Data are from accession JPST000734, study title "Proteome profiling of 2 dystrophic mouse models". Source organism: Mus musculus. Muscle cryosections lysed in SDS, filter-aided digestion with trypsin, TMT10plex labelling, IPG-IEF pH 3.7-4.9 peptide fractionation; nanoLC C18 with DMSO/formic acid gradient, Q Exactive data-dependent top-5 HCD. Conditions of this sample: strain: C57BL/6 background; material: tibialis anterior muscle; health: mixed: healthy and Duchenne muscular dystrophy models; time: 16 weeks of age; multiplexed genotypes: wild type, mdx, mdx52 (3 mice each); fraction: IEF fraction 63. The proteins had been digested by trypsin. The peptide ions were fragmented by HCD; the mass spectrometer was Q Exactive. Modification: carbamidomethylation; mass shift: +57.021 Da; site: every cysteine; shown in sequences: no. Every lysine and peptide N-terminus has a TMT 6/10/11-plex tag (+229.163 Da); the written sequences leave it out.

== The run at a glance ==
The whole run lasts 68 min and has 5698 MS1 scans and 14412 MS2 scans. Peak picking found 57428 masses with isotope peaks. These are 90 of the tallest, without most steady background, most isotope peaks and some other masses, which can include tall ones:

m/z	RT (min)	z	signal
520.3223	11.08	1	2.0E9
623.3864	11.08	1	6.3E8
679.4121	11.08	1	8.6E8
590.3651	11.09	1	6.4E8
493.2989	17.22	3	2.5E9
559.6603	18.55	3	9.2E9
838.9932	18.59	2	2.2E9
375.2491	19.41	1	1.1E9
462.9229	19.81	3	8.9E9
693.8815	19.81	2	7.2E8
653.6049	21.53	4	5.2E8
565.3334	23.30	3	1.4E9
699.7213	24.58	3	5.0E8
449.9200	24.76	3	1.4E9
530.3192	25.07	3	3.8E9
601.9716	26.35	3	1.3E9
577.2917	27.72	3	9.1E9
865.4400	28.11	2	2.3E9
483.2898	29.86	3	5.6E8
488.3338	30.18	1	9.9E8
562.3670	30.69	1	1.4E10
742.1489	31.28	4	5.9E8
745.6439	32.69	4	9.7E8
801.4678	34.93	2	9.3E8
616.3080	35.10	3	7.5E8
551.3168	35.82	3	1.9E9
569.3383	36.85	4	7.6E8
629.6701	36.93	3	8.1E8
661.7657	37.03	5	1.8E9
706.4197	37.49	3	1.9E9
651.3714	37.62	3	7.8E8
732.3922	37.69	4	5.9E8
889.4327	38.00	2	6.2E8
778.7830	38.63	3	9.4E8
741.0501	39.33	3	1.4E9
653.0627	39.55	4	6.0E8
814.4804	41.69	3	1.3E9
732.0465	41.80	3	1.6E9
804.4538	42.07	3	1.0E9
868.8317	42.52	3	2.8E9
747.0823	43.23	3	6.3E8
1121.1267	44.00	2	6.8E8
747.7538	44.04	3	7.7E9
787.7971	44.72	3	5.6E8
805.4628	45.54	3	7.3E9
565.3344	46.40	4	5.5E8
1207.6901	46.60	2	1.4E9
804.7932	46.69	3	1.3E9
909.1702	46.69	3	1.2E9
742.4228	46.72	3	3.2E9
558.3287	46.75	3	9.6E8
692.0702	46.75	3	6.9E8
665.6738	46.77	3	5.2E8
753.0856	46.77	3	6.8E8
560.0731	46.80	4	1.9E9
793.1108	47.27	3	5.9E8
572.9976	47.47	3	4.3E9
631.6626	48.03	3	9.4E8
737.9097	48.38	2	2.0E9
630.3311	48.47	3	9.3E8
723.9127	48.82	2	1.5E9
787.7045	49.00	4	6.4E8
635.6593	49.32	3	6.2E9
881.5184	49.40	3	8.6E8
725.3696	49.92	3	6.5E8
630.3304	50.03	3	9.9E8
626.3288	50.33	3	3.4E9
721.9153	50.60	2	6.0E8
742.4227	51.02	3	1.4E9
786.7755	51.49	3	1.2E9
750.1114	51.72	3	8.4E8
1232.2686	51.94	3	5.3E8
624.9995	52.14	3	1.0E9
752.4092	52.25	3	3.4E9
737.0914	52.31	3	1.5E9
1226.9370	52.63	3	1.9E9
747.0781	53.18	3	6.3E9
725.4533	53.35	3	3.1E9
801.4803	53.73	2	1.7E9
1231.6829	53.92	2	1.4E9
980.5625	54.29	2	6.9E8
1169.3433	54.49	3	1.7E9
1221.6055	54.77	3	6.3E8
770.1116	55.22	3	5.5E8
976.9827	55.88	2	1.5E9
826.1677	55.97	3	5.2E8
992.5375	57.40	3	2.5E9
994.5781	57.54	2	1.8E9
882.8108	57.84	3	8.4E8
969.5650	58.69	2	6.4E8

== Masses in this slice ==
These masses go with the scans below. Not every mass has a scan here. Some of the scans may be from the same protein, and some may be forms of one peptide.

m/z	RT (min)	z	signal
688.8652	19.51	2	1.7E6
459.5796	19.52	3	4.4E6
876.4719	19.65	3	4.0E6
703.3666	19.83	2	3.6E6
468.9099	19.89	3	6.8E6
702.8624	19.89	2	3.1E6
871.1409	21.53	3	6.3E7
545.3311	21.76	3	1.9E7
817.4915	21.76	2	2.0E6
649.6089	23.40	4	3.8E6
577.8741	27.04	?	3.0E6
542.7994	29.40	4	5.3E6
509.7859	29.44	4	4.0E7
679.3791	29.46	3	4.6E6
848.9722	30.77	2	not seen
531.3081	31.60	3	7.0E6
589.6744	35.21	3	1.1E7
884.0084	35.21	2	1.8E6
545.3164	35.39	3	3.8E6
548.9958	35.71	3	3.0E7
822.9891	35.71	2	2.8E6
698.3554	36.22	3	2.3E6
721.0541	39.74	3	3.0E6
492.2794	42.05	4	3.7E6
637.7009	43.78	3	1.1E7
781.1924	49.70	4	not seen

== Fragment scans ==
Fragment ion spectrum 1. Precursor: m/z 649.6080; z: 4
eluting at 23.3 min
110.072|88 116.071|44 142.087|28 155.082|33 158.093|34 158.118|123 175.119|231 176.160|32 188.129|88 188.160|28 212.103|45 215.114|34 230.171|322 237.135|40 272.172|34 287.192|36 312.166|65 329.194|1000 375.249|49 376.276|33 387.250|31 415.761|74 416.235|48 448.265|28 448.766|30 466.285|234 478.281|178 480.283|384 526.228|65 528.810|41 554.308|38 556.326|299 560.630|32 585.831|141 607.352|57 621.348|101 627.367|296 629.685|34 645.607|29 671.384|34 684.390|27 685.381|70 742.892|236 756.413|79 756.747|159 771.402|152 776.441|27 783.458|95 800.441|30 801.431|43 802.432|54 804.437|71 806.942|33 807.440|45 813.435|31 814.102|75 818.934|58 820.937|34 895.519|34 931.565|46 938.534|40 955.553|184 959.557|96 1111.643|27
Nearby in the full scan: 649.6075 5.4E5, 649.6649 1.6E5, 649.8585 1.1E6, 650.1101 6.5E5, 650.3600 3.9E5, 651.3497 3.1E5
Top candidate: GEKGEPGGAGADGVPGKDGPR
Est. probability: 99%
Protein: Collagen alpha-1(III) chain (Col3a1, P08121)
Fragment ions: {"155.082": "PG internal", "158.093": "y1-NH3", "175.119": "y1", "212.103": "PGG internal", "230.171": "intact tag", "272.172": "y2", "287.192": "b1", "312.166": "y3-NH3", "329.194": "y3", "387.250": "b3++", "415.761": "b4++", "416.235": "b2", "478.281": "y7++", "480.283": "b5++", "528.810": "b6++", "556.326": "y9++", "585.831": "b8++", "621.348": "b9++", "627.367": "PGKD internal", "684.390": "PGKDG internal", "685.381": "b11++", "742.892": "b12++", "756.413": "b18+++", "756.747": "b18+++ 13C", "771.402": "b13++", "818.934": "y16++", "820.937": "b14++", "931.565": "a5", "938.534": "y7-NH3", "955.553": "y7", "959.557": "b5", "1111.643": "y9"}

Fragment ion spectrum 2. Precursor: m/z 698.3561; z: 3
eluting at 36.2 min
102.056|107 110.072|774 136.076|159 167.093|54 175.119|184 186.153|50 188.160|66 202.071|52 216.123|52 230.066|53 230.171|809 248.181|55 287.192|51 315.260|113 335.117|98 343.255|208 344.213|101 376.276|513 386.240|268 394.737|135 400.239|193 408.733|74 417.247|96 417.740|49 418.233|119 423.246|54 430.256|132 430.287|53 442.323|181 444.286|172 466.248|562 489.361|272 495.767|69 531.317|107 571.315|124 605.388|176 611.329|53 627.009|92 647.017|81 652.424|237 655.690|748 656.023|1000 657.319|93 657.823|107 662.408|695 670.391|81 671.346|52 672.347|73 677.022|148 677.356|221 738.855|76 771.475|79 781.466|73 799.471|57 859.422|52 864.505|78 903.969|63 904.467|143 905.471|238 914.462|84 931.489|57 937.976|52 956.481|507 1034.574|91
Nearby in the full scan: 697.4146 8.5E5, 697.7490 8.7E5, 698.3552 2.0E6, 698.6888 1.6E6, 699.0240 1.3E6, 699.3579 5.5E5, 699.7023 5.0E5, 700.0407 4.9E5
Top candidate: GMLREDSM(ox)M(ox)EYLK
Est. probability: 99%
Protein: Radixin (Rdx, P26043)
Fragment ions: {"102.056": "imm(E)", "136.076": "imm(Y)", "230.171": "intact tag", "287.192": "b1", "344.213": "b4++", "376.276": "y1", "408.733": "b5++", "418.233": "b2", "466.248": "b6++", "489.361": "y2", "531.317": "b3", "652.424": "y3", "670.391": "b4-NH3", "677.022": "precursor-CH4SO+++", "677.356": "precursor-CH4SO+++ 13C", "781.466": "y4", "864.505": "y5-CH4SO", "914.462": "b6-NH3", "931.489": "b6"}

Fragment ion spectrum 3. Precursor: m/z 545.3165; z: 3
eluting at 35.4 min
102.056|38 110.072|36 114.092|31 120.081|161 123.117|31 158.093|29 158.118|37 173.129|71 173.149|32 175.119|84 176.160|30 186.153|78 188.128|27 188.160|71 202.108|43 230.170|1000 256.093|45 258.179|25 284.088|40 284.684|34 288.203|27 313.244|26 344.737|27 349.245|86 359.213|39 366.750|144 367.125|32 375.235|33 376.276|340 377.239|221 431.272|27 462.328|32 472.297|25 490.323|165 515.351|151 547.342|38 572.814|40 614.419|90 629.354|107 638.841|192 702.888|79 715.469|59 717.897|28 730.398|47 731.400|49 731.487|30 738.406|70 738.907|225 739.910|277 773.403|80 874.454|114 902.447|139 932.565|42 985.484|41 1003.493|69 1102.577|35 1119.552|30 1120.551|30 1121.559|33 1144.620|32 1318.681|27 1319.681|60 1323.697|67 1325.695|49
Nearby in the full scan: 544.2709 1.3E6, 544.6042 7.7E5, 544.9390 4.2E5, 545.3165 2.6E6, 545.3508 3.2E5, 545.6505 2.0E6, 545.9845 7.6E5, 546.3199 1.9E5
Top candidate: FLGD(-h2o)EETVRK
Est. probability: 75%
Competing matches: FLGDE(-h2o)ETVRK (15%)
The site of the modification is ambiguous.
Protein: Phosphoglycerate mutase 2 (Pgam2, O70250) (or a close relative)
Fragment ions, assuming the first: {"102.056": "imm(E)", "120.081": "imm(F)", "230.170": "intact tag", "258.179": "y2-NH3++", "284.088": "GD(-h2o)E internal", "349.245": "a1", "366.750": "y4++", "376.276": "y1", "377.239": "b1", "431.272": "y5++", "462.328": "a2", "490.323": "b2", "515.351": "y2-NH3", "547.342": "b3", "572.814": "y8++", "614.419": "y3-NH3", "629.354": "y9++", "715.469": "y4-NH3", "773.403": "b5", "874.454": "a6", "902.447": "b6", "985.484": "b7-H2O", "1003.493": "b7", "1144.620": "y8"}

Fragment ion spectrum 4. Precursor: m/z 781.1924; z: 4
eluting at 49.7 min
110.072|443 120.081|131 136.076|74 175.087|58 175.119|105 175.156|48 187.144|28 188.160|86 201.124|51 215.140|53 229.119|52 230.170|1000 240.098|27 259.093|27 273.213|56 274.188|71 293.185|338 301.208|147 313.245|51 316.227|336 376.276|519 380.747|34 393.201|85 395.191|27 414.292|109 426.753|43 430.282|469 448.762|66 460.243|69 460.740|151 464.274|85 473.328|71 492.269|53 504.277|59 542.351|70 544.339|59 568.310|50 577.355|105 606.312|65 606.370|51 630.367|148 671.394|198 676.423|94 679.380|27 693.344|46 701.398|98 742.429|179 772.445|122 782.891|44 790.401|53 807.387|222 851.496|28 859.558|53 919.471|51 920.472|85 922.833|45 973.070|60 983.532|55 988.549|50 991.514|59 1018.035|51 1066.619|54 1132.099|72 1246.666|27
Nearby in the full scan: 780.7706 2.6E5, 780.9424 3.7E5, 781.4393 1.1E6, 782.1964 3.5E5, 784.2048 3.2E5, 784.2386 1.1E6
Top candidate: M(diox)VNSNLASVEELKEIDVEVRK
Est. probability: 90%
Protein: Pyruvate dehydrogenase E1 component subunit alpha, somatic form, mitochondrial (Pdha1, P35486)
Fragment ions: {"230.170": "intact tag", "316.227": "y3++", "376.276": "y1", "380.747": "y4++", "393.201": "b1", "430.282": "y5++", "464.274": "a2", "492.269": "b2", "544.339": "y7++", "606.312": "b3", "693.344": "b4", "807.387": "b5", "859.558": "y5", "920.472": "b6", "973.070": "y12++", "991.514": "b7", "1018.035": "b14++", "1132.099": "b16++"}

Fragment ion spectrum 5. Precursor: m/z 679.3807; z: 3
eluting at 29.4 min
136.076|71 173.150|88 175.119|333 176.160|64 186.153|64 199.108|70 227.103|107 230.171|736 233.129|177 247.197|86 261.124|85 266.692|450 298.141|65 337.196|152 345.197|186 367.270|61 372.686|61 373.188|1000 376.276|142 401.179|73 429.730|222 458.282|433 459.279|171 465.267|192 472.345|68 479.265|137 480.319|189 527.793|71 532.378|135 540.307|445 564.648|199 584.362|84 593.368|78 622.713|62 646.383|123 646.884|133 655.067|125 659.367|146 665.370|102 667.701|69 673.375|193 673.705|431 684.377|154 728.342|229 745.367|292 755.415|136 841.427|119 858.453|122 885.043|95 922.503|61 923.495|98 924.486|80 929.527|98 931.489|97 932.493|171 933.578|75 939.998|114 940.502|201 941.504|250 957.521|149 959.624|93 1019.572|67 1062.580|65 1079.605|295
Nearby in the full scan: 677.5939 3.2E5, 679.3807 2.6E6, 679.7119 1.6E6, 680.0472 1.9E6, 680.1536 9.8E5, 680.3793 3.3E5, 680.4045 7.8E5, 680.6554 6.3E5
Top candidate: DREDLVPYTGEKR
Est. probability: 99%
Protein: Tropomodulin-1 (Tmod1, P49813)
Fragment ions: {"136.076": "imm(Y)", "175.119": "y1", "230.171": "intact tag", "233.129": "PY-CO internal", "261.124": "PY internal", "266.692": "y2++", "345.197": "b1", "373.188": "b4++", "401.179": "RED internal", "429.730": "b5++", "479.265": "b6++", "527.793": "b7++", "532.378": "y2", "540.307": "y7++", "564.648": "y12+++", "646.383": "y9++", "646.884": "y9++ 13C", "673.375": "precursor-H2O+++", "673.705": "precursor-NH3+++", "728.342": "b4-NH3", "745.367": "b4", "841.427": "b5-NH3", "858.453": "b5", "922.503": "b12-H2O++", "929.527": "a6", "940.502": "b6-NH3", "957.521": "b6", "1062.580": "y7-NH3", "1079.605": "y7"}

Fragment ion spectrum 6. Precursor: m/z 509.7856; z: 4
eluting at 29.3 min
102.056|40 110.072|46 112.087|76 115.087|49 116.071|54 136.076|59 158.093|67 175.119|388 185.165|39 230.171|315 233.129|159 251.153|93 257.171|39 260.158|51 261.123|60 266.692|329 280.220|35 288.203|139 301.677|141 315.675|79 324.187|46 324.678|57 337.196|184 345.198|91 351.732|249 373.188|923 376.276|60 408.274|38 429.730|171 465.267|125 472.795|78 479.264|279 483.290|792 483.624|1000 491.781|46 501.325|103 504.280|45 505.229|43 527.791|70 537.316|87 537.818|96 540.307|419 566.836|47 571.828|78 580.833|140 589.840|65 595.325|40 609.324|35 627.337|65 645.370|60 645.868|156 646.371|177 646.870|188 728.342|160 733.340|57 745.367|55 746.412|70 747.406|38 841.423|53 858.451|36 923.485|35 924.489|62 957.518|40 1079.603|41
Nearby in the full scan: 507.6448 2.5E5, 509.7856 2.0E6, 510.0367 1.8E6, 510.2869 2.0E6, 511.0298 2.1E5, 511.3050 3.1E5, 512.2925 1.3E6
Same neutral mass as scan 5, at another charge and at about the same time. The peaks in common include that scan's b5++, b6, b6++, b7++, y1, y2++, y7 and y7++.
Top candidate: DREDLVPYTGEKR
Est. probability: 99%
Protein: Tropomodulin-1 (Tmod1, P49813)
Fragment ions: {"102.056": "imm(E)", "112.087": "imm(R-NH3)", "136.076": "imm(Y)", "158.093": "y1-NH3", "175.119": "y1", "230.171": "intact tag", "233.129": "PY-CO internal", "251.153": "b2++", "261.123": "PY internal", "266.692": "y2++", "315.675": "b3++", "345.198": "b1", "373.188": "b4++", "429.730": "b5++", "479.264": "b6++", "483.290": "b2-H2O", "491.781": "y6++", "527.791": "b7++", "540.307": "y7++", "580.833": "y8-H2O++", "589.840": "y8++", "609.324": "b8++", "728.342": "b4-NH3", "745.367": "b4", "841.423": "b5-NH3", "858.451": "b5", "957.518": "b6", "1079.603": "y7"}

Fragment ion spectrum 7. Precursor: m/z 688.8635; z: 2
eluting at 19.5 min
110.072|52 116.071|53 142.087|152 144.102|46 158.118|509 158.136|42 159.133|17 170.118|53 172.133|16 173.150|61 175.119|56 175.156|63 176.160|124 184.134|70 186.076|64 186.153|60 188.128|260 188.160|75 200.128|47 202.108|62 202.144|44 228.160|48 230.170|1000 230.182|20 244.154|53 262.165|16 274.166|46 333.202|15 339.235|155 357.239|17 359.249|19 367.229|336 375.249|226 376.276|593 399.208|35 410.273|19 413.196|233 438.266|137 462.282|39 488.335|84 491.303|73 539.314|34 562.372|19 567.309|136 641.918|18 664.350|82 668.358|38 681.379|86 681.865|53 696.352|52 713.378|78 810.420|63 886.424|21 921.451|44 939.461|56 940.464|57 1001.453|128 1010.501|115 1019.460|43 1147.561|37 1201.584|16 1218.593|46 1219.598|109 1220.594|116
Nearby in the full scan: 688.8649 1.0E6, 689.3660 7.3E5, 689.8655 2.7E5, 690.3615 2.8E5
Top candidate: HAEEW(kyn)DK
Est. probability: 90%
Protein: Amine oxidase [flavin-containing] A (Maoa, Q64133)
Fragment ions: {"110.072": "imm(H)", "230.170": "intact tag", "339.235": "a1", "359.249": "y1-NH3", "367.229": "b1", "376.276": "y1", "410.273": "a2", "438.266": "b2", "491.303": "y2", "539.314": "a3", "567.309": "b3", "664.350": "y3-NH3", "668.358": "a4", "681.379": "y3", "696.352": "b4", "810.420": "y4", "886.424": "b5", "921.451": "y5-H2O", "939.461": "y5", "940.464": "y5 13C", "1001.453": "b6", "1010.501": "y6"}

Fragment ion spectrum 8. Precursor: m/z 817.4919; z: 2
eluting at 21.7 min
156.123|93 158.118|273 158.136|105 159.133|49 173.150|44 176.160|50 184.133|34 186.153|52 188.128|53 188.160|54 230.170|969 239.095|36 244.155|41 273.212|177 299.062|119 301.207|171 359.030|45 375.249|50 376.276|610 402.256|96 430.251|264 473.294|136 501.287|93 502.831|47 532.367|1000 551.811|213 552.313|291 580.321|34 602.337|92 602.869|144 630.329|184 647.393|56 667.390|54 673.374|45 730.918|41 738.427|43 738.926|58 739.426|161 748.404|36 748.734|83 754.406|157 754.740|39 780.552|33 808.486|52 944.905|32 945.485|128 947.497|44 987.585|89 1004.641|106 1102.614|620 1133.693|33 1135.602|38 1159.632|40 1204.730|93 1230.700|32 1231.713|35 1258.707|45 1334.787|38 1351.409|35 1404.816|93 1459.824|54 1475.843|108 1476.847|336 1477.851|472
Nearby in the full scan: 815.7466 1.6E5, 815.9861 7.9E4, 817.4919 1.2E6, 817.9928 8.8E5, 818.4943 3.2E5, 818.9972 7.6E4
Top candidate: AEAEKDGVK
Est. probability: 99%
Protein: Ubiquitin-conjugating enzyme E2 R2 (Ube2r2, Q6ZWZ2)
Fragment ions: {"230.170": "intact tag", "273.212": "a1", "301.207": "b1", "376.276": "y1", "402.256": "a2", "430.251": "b2", "473.294": "a3", "501.287": "b3", "502.831": "y5++", "532.367": "y3", "551.811": "b6++", "552.313": "b6++ 13C", "580.321": "b7++", "602.337": "a4", "602.869": "y7++", "630.329": "b4", "647.393": "y4", "667.390": "y8++", "673.374": "AEKD internal", "808.486": "precursor-H2O++", "987.585": "b5", "1102.614": "b6", "1133.693": "y6", "1159.632": "b7", "1204.730": "y7", "1258.707": "b8"}

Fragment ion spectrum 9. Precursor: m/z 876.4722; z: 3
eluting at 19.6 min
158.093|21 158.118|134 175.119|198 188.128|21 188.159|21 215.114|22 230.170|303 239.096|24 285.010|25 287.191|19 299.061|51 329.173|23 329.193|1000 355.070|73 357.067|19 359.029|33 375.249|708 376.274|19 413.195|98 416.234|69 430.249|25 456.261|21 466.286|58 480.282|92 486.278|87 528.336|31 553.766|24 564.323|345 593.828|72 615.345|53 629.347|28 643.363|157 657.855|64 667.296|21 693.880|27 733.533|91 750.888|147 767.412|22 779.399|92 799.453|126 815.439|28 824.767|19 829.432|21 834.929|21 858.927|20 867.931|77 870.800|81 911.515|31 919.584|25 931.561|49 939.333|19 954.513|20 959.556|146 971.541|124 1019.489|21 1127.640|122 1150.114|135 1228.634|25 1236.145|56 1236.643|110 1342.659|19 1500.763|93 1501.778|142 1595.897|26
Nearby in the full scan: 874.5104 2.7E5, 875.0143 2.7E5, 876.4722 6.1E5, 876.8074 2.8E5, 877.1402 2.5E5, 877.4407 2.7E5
Against scan 1, the neutral mass is about 31.99 Da heavier. The peaks in common include that scan's b1, b2, b5, b5++, y1 and y3. Shifted by that mass, divided by the ion's charge: that scan's y16++ to 834.929.
Top candidate: GEKGEP(ox)GGAGADGVP(ox)GKDGPR
Est. probability: 70%
Competing matches: another sequence or form (30%)
Protein: Collagen alpha-1(III) chain (Col3a1, P08121), if the peptide is right
Fragment ions: {"158.093": "y1-NH3", "175.119": "y1", "230.170": "intact tag", "287.191": "b1", "329.193": "y3", "416.234": "b2", "480.282": "b5++", "486.278": "y7++", "528.336": "P(ox)GK internal", "564.323": "y9++", "593.828": "b8++", "629.347": "b9++", "643.363": "P(ox)GKD internal", "657.855": "b10++", "750.888": "b12++", "779.399": "b13++", "834.929": "y16++", "870.800": "precursor-NH3+++", "931.561": "a5", "954.513": "y7-NH3", "959.556": "b5", "971.541": "y7", "1127.640": "y9", "1150.114": "b18++", "1500.763": "b12", "1501.778": "b12 13C"}

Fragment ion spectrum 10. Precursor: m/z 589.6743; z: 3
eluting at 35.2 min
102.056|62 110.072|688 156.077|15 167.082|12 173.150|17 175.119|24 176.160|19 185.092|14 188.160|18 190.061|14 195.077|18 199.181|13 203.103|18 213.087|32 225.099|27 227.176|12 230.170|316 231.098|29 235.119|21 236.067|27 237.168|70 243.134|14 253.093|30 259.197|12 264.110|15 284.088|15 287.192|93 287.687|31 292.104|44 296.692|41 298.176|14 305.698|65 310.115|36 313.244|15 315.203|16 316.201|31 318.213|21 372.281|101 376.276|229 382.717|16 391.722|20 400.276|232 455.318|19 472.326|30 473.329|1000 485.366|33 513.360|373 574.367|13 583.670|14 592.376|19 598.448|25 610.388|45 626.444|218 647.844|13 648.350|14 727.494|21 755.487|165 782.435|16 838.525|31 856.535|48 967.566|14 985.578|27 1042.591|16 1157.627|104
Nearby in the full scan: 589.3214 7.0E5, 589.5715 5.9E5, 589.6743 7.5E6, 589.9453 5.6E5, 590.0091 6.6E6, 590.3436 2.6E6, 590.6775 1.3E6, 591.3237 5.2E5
Top candidate: GIIIETEGDHPK
Est. probability: 99%
Protein: Sodium/calcium exchanger 3 (Slc8a3, S4R2P9)
Fragment ions: {"102.056": "imm(E)", "110.072": "imm(H)", "199.181": "II-CO internal", "203.103": "ET-CO internal", "213.087": "ET-H2O internal", "225.099": "DH-CO internal", "227.176": "II internal", "230.170": "intact tag", "231.098": "ET internal", "235.119": "HP internal", "237.168": "y2++", "243.134": "IE internal", "253.093": "DH internal", "259.197": "a1", "287.192": "b1", "305.698": "y3++", "310.115": "GDH internal", "372.281": "a2", "376.276": "y1", "382.717": "y5-H2O++", "391.722": "y5++", "400.276": "b2", "455.318": "y2-H2O", "473.329": "y2", "485.366": "a3", "513.360": "b3", "583.670": "precursor-H2O+++", "592.376": "y3-H2O", "598.448": "a4", "610.388": "y3", "626.444": "b4", "647.844": "b10++", "648.350": "b10++ 13C", "727.494": "a5", "755.487": "b5", "782.435": "y5", "838.525": "b6-H2O", "856.535": "b6", "967.566": "b7-H2O", "985.578": "b7", "1042.591": "b8", "1157.627": "b9"}

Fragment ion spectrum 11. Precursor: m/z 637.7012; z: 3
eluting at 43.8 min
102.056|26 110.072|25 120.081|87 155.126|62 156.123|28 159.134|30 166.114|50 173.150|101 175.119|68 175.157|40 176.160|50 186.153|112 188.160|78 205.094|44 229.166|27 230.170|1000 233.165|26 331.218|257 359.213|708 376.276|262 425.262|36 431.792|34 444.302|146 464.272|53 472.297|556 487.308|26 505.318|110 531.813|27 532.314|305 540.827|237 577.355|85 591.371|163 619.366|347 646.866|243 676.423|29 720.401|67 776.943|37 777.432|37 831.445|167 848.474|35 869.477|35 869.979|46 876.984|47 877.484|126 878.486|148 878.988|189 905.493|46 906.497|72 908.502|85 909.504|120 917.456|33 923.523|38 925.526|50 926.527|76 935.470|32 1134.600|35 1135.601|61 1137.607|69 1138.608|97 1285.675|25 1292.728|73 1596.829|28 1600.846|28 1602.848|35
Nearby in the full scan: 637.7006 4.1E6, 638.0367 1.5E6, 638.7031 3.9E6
Top candidate: ELFPDW(diox)KEK
Est. probability: 90%
Protein: Electron transfer flavoprotein-ubiquinone oxidoreductase, mitochondrial (Etfdh, Q921G7)
Fragment ions: {"102.056": "imm(E)", "120.081": "imm(F)", "230.170": "intact tag", "331.218": "a1", "359.213": "b1", "376.276": "y1", "431.792": "y3++", "444.302": "a2", "472.297": "b2", "487.308": "y2-H2O", "505.318": "y2", "532.314": "y4-NH3++", "540.827": "y4++", "591.371": "a3", "619.366": "b3", "646.866": "y6++", "720.401": "y7++", "776.943": "y8++", "831.445": "b5", "917.456": "PDW(diox)KE internal", "1292.728": "y6"}

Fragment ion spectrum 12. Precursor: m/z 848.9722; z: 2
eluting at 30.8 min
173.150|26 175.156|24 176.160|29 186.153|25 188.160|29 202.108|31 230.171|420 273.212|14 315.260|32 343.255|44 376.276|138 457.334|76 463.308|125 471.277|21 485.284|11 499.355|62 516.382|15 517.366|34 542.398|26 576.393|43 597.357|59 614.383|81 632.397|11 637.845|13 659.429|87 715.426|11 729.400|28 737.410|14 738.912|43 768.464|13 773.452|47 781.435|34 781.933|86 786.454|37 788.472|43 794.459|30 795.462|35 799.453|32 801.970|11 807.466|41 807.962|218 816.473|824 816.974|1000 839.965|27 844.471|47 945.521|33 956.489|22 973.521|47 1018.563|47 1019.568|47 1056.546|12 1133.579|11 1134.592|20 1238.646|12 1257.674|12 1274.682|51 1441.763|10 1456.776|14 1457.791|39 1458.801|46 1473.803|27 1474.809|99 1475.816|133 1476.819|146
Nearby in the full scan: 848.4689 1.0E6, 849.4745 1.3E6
Top candidate: LRDTEEM(ox)LSK selected as M+1
Est. probability: 90%
Protein: Charged multivesicular body protein 4b (Chmp4b, Q9D8B3)
Fragment ions: {"230.171": "intact tag", "315.260": "a1", "343.255": "b1", "376.276": "y1", "463.308": "y2", "499.355": "b2", "576.393": "y3", "597.357": "b3-NH3", "614.383": "b3", "659.429": "y4-CH4SO", "715.426": "b4", "788.472": "y5-CH4SO", "816.473": "precursor-CH4SO++", "816.974": "precursor-CH4SO++ 13C", "839.965": "precursor-NH3++", "844.471": "b5", "945.521": "a6", "956.489": "b6-NH3", "973.521": "b6", "1018.563": "y7-CH4SO", "1019.568": "y7-CH4SO 13C"}

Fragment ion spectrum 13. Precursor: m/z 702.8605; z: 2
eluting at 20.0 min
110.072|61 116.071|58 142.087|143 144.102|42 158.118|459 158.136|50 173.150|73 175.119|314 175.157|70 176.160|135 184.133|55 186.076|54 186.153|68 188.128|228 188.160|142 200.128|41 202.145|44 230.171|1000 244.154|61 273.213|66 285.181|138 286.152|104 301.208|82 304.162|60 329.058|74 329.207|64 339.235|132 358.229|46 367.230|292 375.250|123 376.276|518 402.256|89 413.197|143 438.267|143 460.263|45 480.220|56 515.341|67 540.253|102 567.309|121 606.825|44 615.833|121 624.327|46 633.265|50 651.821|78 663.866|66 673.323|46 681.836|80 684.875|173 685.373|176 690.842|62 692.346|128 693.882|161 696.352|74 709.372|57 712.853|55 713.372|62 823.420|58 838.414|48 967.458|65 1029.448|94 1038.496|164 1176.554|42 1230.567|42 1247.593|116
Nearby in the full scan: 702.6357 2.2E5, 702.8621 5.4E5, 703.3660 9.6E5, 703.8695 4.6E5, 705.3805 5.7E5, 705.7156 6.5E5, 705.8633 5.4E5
Relative to scan 7, this peptide measures about 27.99 Da heavier. Shared peaks include scan 7's b1, b2, b3, b4 and y1. Moved by the same mass: that scan's b6 to 1029.448, y3 to 709.372, y4 to 838.414, y5 to 967.458, y6 to 1038.496.
Top candidate: HAEEW(diox)DK
Est. probability: 85%
Competing matches: another sequence or form (15%)
Protein: Amine oxidase [flavin-containing] A (Maoa, Q64133)
Fragment ions: {"110.072": "imm(H)", "230.171": "intact tag", "339.235": "a1", "367.230": "b1", "376.276": "y1", "438.267": "b2", "567.309": "b3", "692.346": "y3-NH3", "696.352": "b4", "709.372": "y3", "838.414": "y4", "967.458": "y5", "1029.448": "b6", "1038.496": "y6"}

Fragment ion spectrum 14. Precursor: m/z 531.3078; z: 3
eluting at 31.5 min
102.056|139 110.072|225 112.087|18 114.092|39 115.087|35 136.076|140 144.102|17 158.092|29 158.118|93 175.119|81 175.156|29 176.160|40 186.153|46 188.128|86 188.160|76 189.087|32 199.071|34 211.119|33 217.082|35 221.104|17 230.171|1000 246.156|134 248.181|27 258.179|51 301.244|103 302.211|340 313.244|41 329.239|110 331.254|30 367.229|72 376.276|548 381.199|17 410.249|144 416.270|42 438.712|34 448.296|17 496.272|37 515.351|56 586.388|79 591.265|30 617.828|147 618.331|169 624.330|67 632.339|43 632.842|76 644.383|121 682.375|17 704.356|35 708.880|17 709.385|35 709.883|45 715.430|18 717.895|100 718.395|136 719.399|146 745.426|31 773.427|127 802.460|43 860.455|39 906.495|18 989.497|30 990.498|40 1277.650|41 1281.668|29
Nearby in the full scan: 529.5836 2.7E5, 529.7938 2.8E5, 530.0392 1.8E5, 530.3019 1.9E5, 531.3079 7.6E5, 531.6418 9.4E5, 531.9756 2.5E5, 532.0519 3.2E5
Top candidate: VSDLESEARK
Est. probability: 99%
Protein: Laminin subunit gamma-1 (Lamc1, P02468)
Fragment ions: {"102.056": "imm(E)", "112.087": "imm(R-NH3)", "230.171": "intact tag", "258.179": "y2-NH3++", "301.244": "a1", "302.211": "y3++", "329.239": "b1", "376.276": "y1", "410.249": "y5++", "416.270": "b2", "515.351": "y2-NH3", "586.388": "y3-NH3", "632.339": "y9++", "644.383": "b4", "715.430": "y4-NH3", "745.426": "a5", "773.427": "b5", "802.460": "y5-NH3", "860.455": "b6", "989.497": "b7"}

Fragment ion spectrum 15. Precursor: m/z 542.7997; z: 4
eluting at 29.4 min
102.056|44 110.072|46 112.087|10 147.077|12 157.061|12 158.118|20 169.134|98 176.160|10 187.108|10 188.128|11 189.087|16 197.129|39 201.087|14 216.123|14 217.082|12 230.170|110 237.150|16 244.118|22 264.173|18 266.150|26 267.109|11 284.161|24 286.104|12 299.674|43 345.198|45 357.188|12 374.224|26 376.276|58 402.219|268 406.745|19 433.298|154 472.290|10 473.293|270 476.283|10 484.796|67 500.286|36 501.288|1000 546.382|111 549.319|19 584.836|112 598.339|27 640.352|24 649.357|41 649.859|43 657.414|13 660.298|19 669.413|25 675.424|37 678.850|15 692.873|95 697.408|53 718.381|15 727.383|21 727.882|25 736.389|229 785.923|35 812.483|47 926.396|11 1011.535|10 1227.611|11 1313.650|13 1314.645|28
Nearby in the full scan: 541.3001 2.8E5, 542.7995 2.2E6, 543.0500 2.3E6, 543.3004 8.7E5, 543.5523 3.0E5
Top candidate: DGVPVSSEAERHELGK
Est. probability: 99%
Protein: Endoplasmic reticulum-Golgi intermediate compartment protein 3 (Ergic3, Q9CQE7)
Fragment ions: {"102.056": "imm(E)", "110.072": "imm(H)", "112.087": "imm(R-NH3)", "169.134": "VP-CO internal", "187.108": "VS internal", "189.087": "SE-CO internal", "197.129": "VP internal", "201.087": "EA internal", "217.082": "SE internal", "230.170": "intact tag", "266.150": "PVS-H2O internal", "267.109": "HE internal", "284.161": "PVS internal", "345.198": "b1", "357.188": "AER internal", "374.224": "a2", "376.276": "y1", "402.219": "b2", "406.745": "y5++", "433.298": "y2", "473.293": "a3", "476.283": "y6-NH3++", "484.796": "y6++", "501.288": "b3", "546.382": "y3", "549.319": "y7++", "584.836": "y8++", "598.339": "b4", "640.352": "y9-H2O++", "649.357": "y9++", "649.859": "y9++ 13C", "657.414": "y4-H2O", "669.413": "a5", "675.424": "y4", "678.850": "b11++", "692.873": "y10++", "697.408": "b5", "727.383": "y11-H2O++", "727.882": "y11-NH3++", "736.389": "y11++", "785.923": "y12++", "812.483": "y5"}

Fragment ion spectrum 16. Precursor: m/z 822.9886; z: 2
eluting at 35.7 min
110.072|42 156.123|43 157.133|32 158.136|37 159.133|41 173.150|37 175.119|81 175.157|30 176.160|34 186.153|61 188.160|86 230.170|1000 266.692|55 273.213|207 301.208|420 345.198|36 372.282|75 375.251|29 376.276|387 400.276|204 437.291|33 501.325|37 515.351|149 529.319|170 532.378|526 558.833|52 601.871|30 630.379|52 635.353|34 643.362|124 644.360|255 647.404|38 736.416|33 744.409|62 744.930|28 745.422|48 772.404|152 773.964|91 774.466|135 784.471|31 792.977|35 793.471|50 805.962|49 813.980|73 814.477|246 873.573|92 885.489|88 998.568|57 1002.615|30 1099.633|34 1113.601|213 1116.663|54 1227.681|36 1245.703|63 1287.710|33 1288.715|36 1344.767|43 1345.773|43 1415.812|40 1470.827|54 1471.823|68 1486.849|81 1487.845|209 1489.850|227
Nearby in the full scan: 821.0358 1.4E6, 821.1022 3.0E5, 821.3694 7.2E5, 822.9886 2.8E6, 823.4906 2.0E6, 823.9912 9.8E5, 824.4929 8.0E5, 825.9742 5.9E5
Top candidate: AVENELLDRK
Est. probability: 99%
Protein: Glutathione synthetase (Gss, P51855)
Fragment ions: {"230.170": "intact tag", "273.213": "a1", "301.208": "b1", "372.282": "a2", "376.276": "y1", "400.276": "b2", "437.291": "y5++", "501.325": "a3", "515.351": "y2-NH3", "529.319": "b3", "532.378": "y2", "558.833": "y7++", "630.379": "y3-NH3", "635.353": "b9++", "643.362": "b4", "647.404": "y3", "744.409": "a5", "772.404": "b5", "813.980": "precursor-H2O++", "814.477": "precursor-NH3++", "873.573": "y5", "885.489": "b6", "998.568": "b7", "1002.615": "y6", "1099.633": "y7-NH3", "1113.601": "b8", "1116.663": "y7", "1227.681": "y8-H2O", "1245.703": "y8", "1344.767": "y9", "1345.773": "y9 13C"}

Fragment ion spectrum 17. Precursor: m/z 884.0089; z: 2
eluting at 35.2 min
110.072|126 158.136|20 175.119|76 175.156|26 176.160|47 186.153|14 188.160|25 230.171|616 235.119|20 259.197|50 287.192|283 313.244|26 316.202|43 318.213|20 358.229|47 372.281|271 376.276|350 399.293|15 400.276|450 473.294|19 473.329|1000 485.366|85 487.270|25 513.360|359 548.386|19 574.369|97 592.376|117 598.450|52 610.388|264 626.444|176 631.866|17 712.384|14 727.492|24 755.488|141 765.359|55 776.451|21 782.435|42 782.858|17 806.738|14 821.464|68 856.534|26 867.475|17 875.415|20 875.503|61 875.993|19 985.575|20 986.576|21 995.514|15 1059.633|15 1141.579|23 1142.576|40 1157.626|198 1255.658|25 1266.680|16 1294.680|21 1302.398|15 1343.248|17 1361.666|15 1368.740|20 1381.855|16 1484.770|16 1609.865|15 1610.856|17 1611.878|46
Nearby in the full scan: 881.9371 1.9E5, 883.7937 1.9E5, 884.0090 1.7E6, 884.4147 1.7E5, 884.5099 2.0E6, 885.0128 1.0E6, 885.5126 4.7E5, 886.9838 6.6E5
The same neutral mass as scan 10, in a different charge state and at about the same time. Shared peaks include scan 10's b5, b6, b7, b9, y1, y2, y3 and y5.
Top candidate: GIIIETEGDHPK
Est. probability: 99%
Protein: Sodium/calcium exchanger 3 (Slc8a3, S4R2P9)
Fragment ions: {"110.072": "imm(H)", "230.171": "intact tag", "235.119": "HP internal", "259.197": "a1", "287.192": "b1", "372.281": "a2", "376.276": "y1", "400.276": "b2", "473.329": "y2", "485.366": "a3", "513.360": "b3", "592.376": "y3-H2O", "598.450": "a4", "610.388": "y3", "626.444": "b4", "727.492": "a5", "755.488": "b5", "782.435": "y5", "856.534": "b6", "985.575": "b7", "986.576": "b7 13C", "1141.579": "y8", "1157.626": "b9", "1294.680": "b10"}

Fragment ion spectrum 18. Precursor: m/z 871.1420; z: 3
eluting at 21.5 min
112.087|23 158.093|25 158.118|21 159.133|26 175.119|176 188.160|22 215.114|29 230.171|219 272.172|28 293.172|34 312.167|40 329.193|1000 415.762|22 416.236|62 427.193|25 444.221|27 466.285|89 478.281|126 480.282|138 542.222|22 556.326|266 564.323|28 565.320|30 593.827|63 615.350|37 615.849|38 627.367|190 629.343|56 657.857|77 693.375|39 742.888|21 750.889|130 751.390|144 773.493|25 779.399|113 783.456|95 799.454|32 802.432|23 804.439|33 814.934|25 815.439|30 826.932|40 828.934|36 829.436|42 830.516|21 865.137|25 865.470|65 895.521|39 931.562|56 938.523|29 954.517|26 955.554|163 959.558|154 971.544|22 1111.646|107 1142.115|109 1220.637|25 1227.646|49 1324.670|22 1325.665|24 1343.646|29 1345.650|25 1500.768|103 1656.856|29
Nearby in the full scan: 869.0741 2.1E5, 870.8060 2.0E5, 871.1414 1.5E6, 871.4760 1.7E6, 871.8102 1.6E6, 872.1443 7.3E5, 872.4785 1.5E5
Against scan 1, this peptide measures about 16.00 Da heavier. The peaks in common include scan 1's b5++, y1, y2, y3, y7, y7++, y9 and y9++. Moved by the same mass, divided by the ion's charge: scan 1's b8++ to 593.827, b9++ to 629.343, b11++ to 693.375, b12++ to 750.889, b13++ to 779.399.
Top candidate: GEKGEP(ox)GGAGADGVPGKDGPR
Est. probability: 75%
Competing matches: another sequence or form (25%)
Protein: Collagen alpha-1(III) chain (Col3a1, P08121), if the peptide is right
Fragment ions: {"112.087": "imm(R-NH3)", "158.093": "y1-NH3", "175.119": "y1", "230.171": "intact tag", "272.172": "y2", "312.167": "y3-NH3", "329.193": "y3", "415.762": "b4++", "416.236": "b2", "427.193": "y4-NH3", "444.221": "y4", "478.281": "y7++", "480.282": "b5++", "556.326": "y9++", "565.320": "b7++", "593.827": "b8++", "627.367": "PGKD internal", "629.343": "b9++", "657.857": "b10++", "693.375": "b11++", "750.889": "b12++", "751.390": "b12++ 13C", "773.493": "b3", "779.399": "b13++", "826.932": "y16++", "828.934": "b14++", "829.436": "b14++ 13C", "830.516": "b4", "865.137": "precursor-H2O+++", "865.470": "precursor-NH3+++", "931.562": "a5", "938.523": "y7-NH3", "955.554": "y7", "959.558": "b5", "1111.646": "y9", "1142.115": "b18++", "1500.768": "b12", "1656.856": "b14"}

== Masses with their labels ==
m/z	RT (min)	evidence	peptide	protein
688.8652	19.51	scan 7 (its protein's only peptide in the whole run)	HAEEW(kyn)DK	Maoa (rests on one peptide)
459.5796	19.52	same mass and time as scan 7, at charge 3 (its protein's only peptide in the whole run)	HAEEW(kyn)DK	Maoa (rests on one peptide)
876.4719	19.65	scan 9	GEKGEP(ox)GGAGADGVP(ox)GKDGPR (uncertain)	Col3a1, if the peptide is right
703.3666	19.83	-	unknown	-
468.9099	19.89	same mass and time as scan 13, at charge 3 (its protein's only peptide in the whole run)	HAEEW(diox)DK	Maoa (rests on one peptide)
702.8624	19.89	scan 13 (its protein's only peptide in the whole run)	HAEEW(diox)DK	Maoa (rests on one peptide)
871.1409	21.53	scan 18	GEKGEP(ox)GGAGADGVPGKDGPR (uncertain)	Col3a1, if the peptide is right
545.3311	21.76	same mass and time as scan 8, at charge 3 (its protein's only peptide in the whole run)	AEAEKDGVK	Ube2r2 (rests on one peptide)
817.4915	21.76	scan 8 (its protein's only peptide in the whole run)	AEAEKDGVK	Ube2r2 (rests on one peptide)
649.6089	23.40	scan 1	GEKGEPGGAGADGVPGKDGPR	Col3a1
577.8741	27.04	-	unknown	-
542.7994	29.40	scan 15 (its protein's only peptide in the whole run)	DGVPVSSEAERHELGK	Ergic3 (rests on one peptide)
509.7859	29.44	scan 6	DREDLVPYTGEKR	Tmod1
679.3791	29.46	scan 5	DREDLVPYTGEKR	Tmod1
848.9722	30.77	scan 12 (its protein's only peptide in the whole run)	LRDTEEM(ox)LSK selected as M+1	Chmp4b (rests on one peptide)
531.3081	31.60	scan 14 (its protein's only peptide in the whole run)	VSDLESEARK	Lamc1 (rests on one peptide)
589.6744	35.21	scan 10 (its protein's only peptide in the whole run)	GIIIETEGDHPK	Slc8a3 (rests on one peptide)
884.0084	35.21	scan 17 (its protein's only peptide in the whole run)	GIIIETEGDHPK	Slc8a3 (rests on one peptide)
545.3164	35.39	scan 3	FLGD(-h2o)EETVRK (site uncertain)	Pgam2 (or a close relative)
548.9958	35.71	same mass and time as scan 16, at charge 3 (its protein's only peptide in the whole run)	AVENELLDRK	Gss (rests on one peptide)
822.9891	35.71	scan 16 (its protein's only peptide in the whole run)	AVENELLDRK	Gss (rests on one peptide)
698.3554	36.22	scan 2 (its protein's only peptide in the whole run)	GMLREDSM(ox)M(ox)EYLK	Rdx (rests on one peptide)
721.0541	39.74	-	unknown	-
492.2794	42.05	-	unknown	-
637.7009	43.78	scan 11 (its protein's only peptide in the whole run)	ELFPDW(diox)KEK	Etfdh (rests on one peptide)
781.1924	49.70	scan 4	M(diox)VNSNLASVEELKEIDVEVRK	Pdha1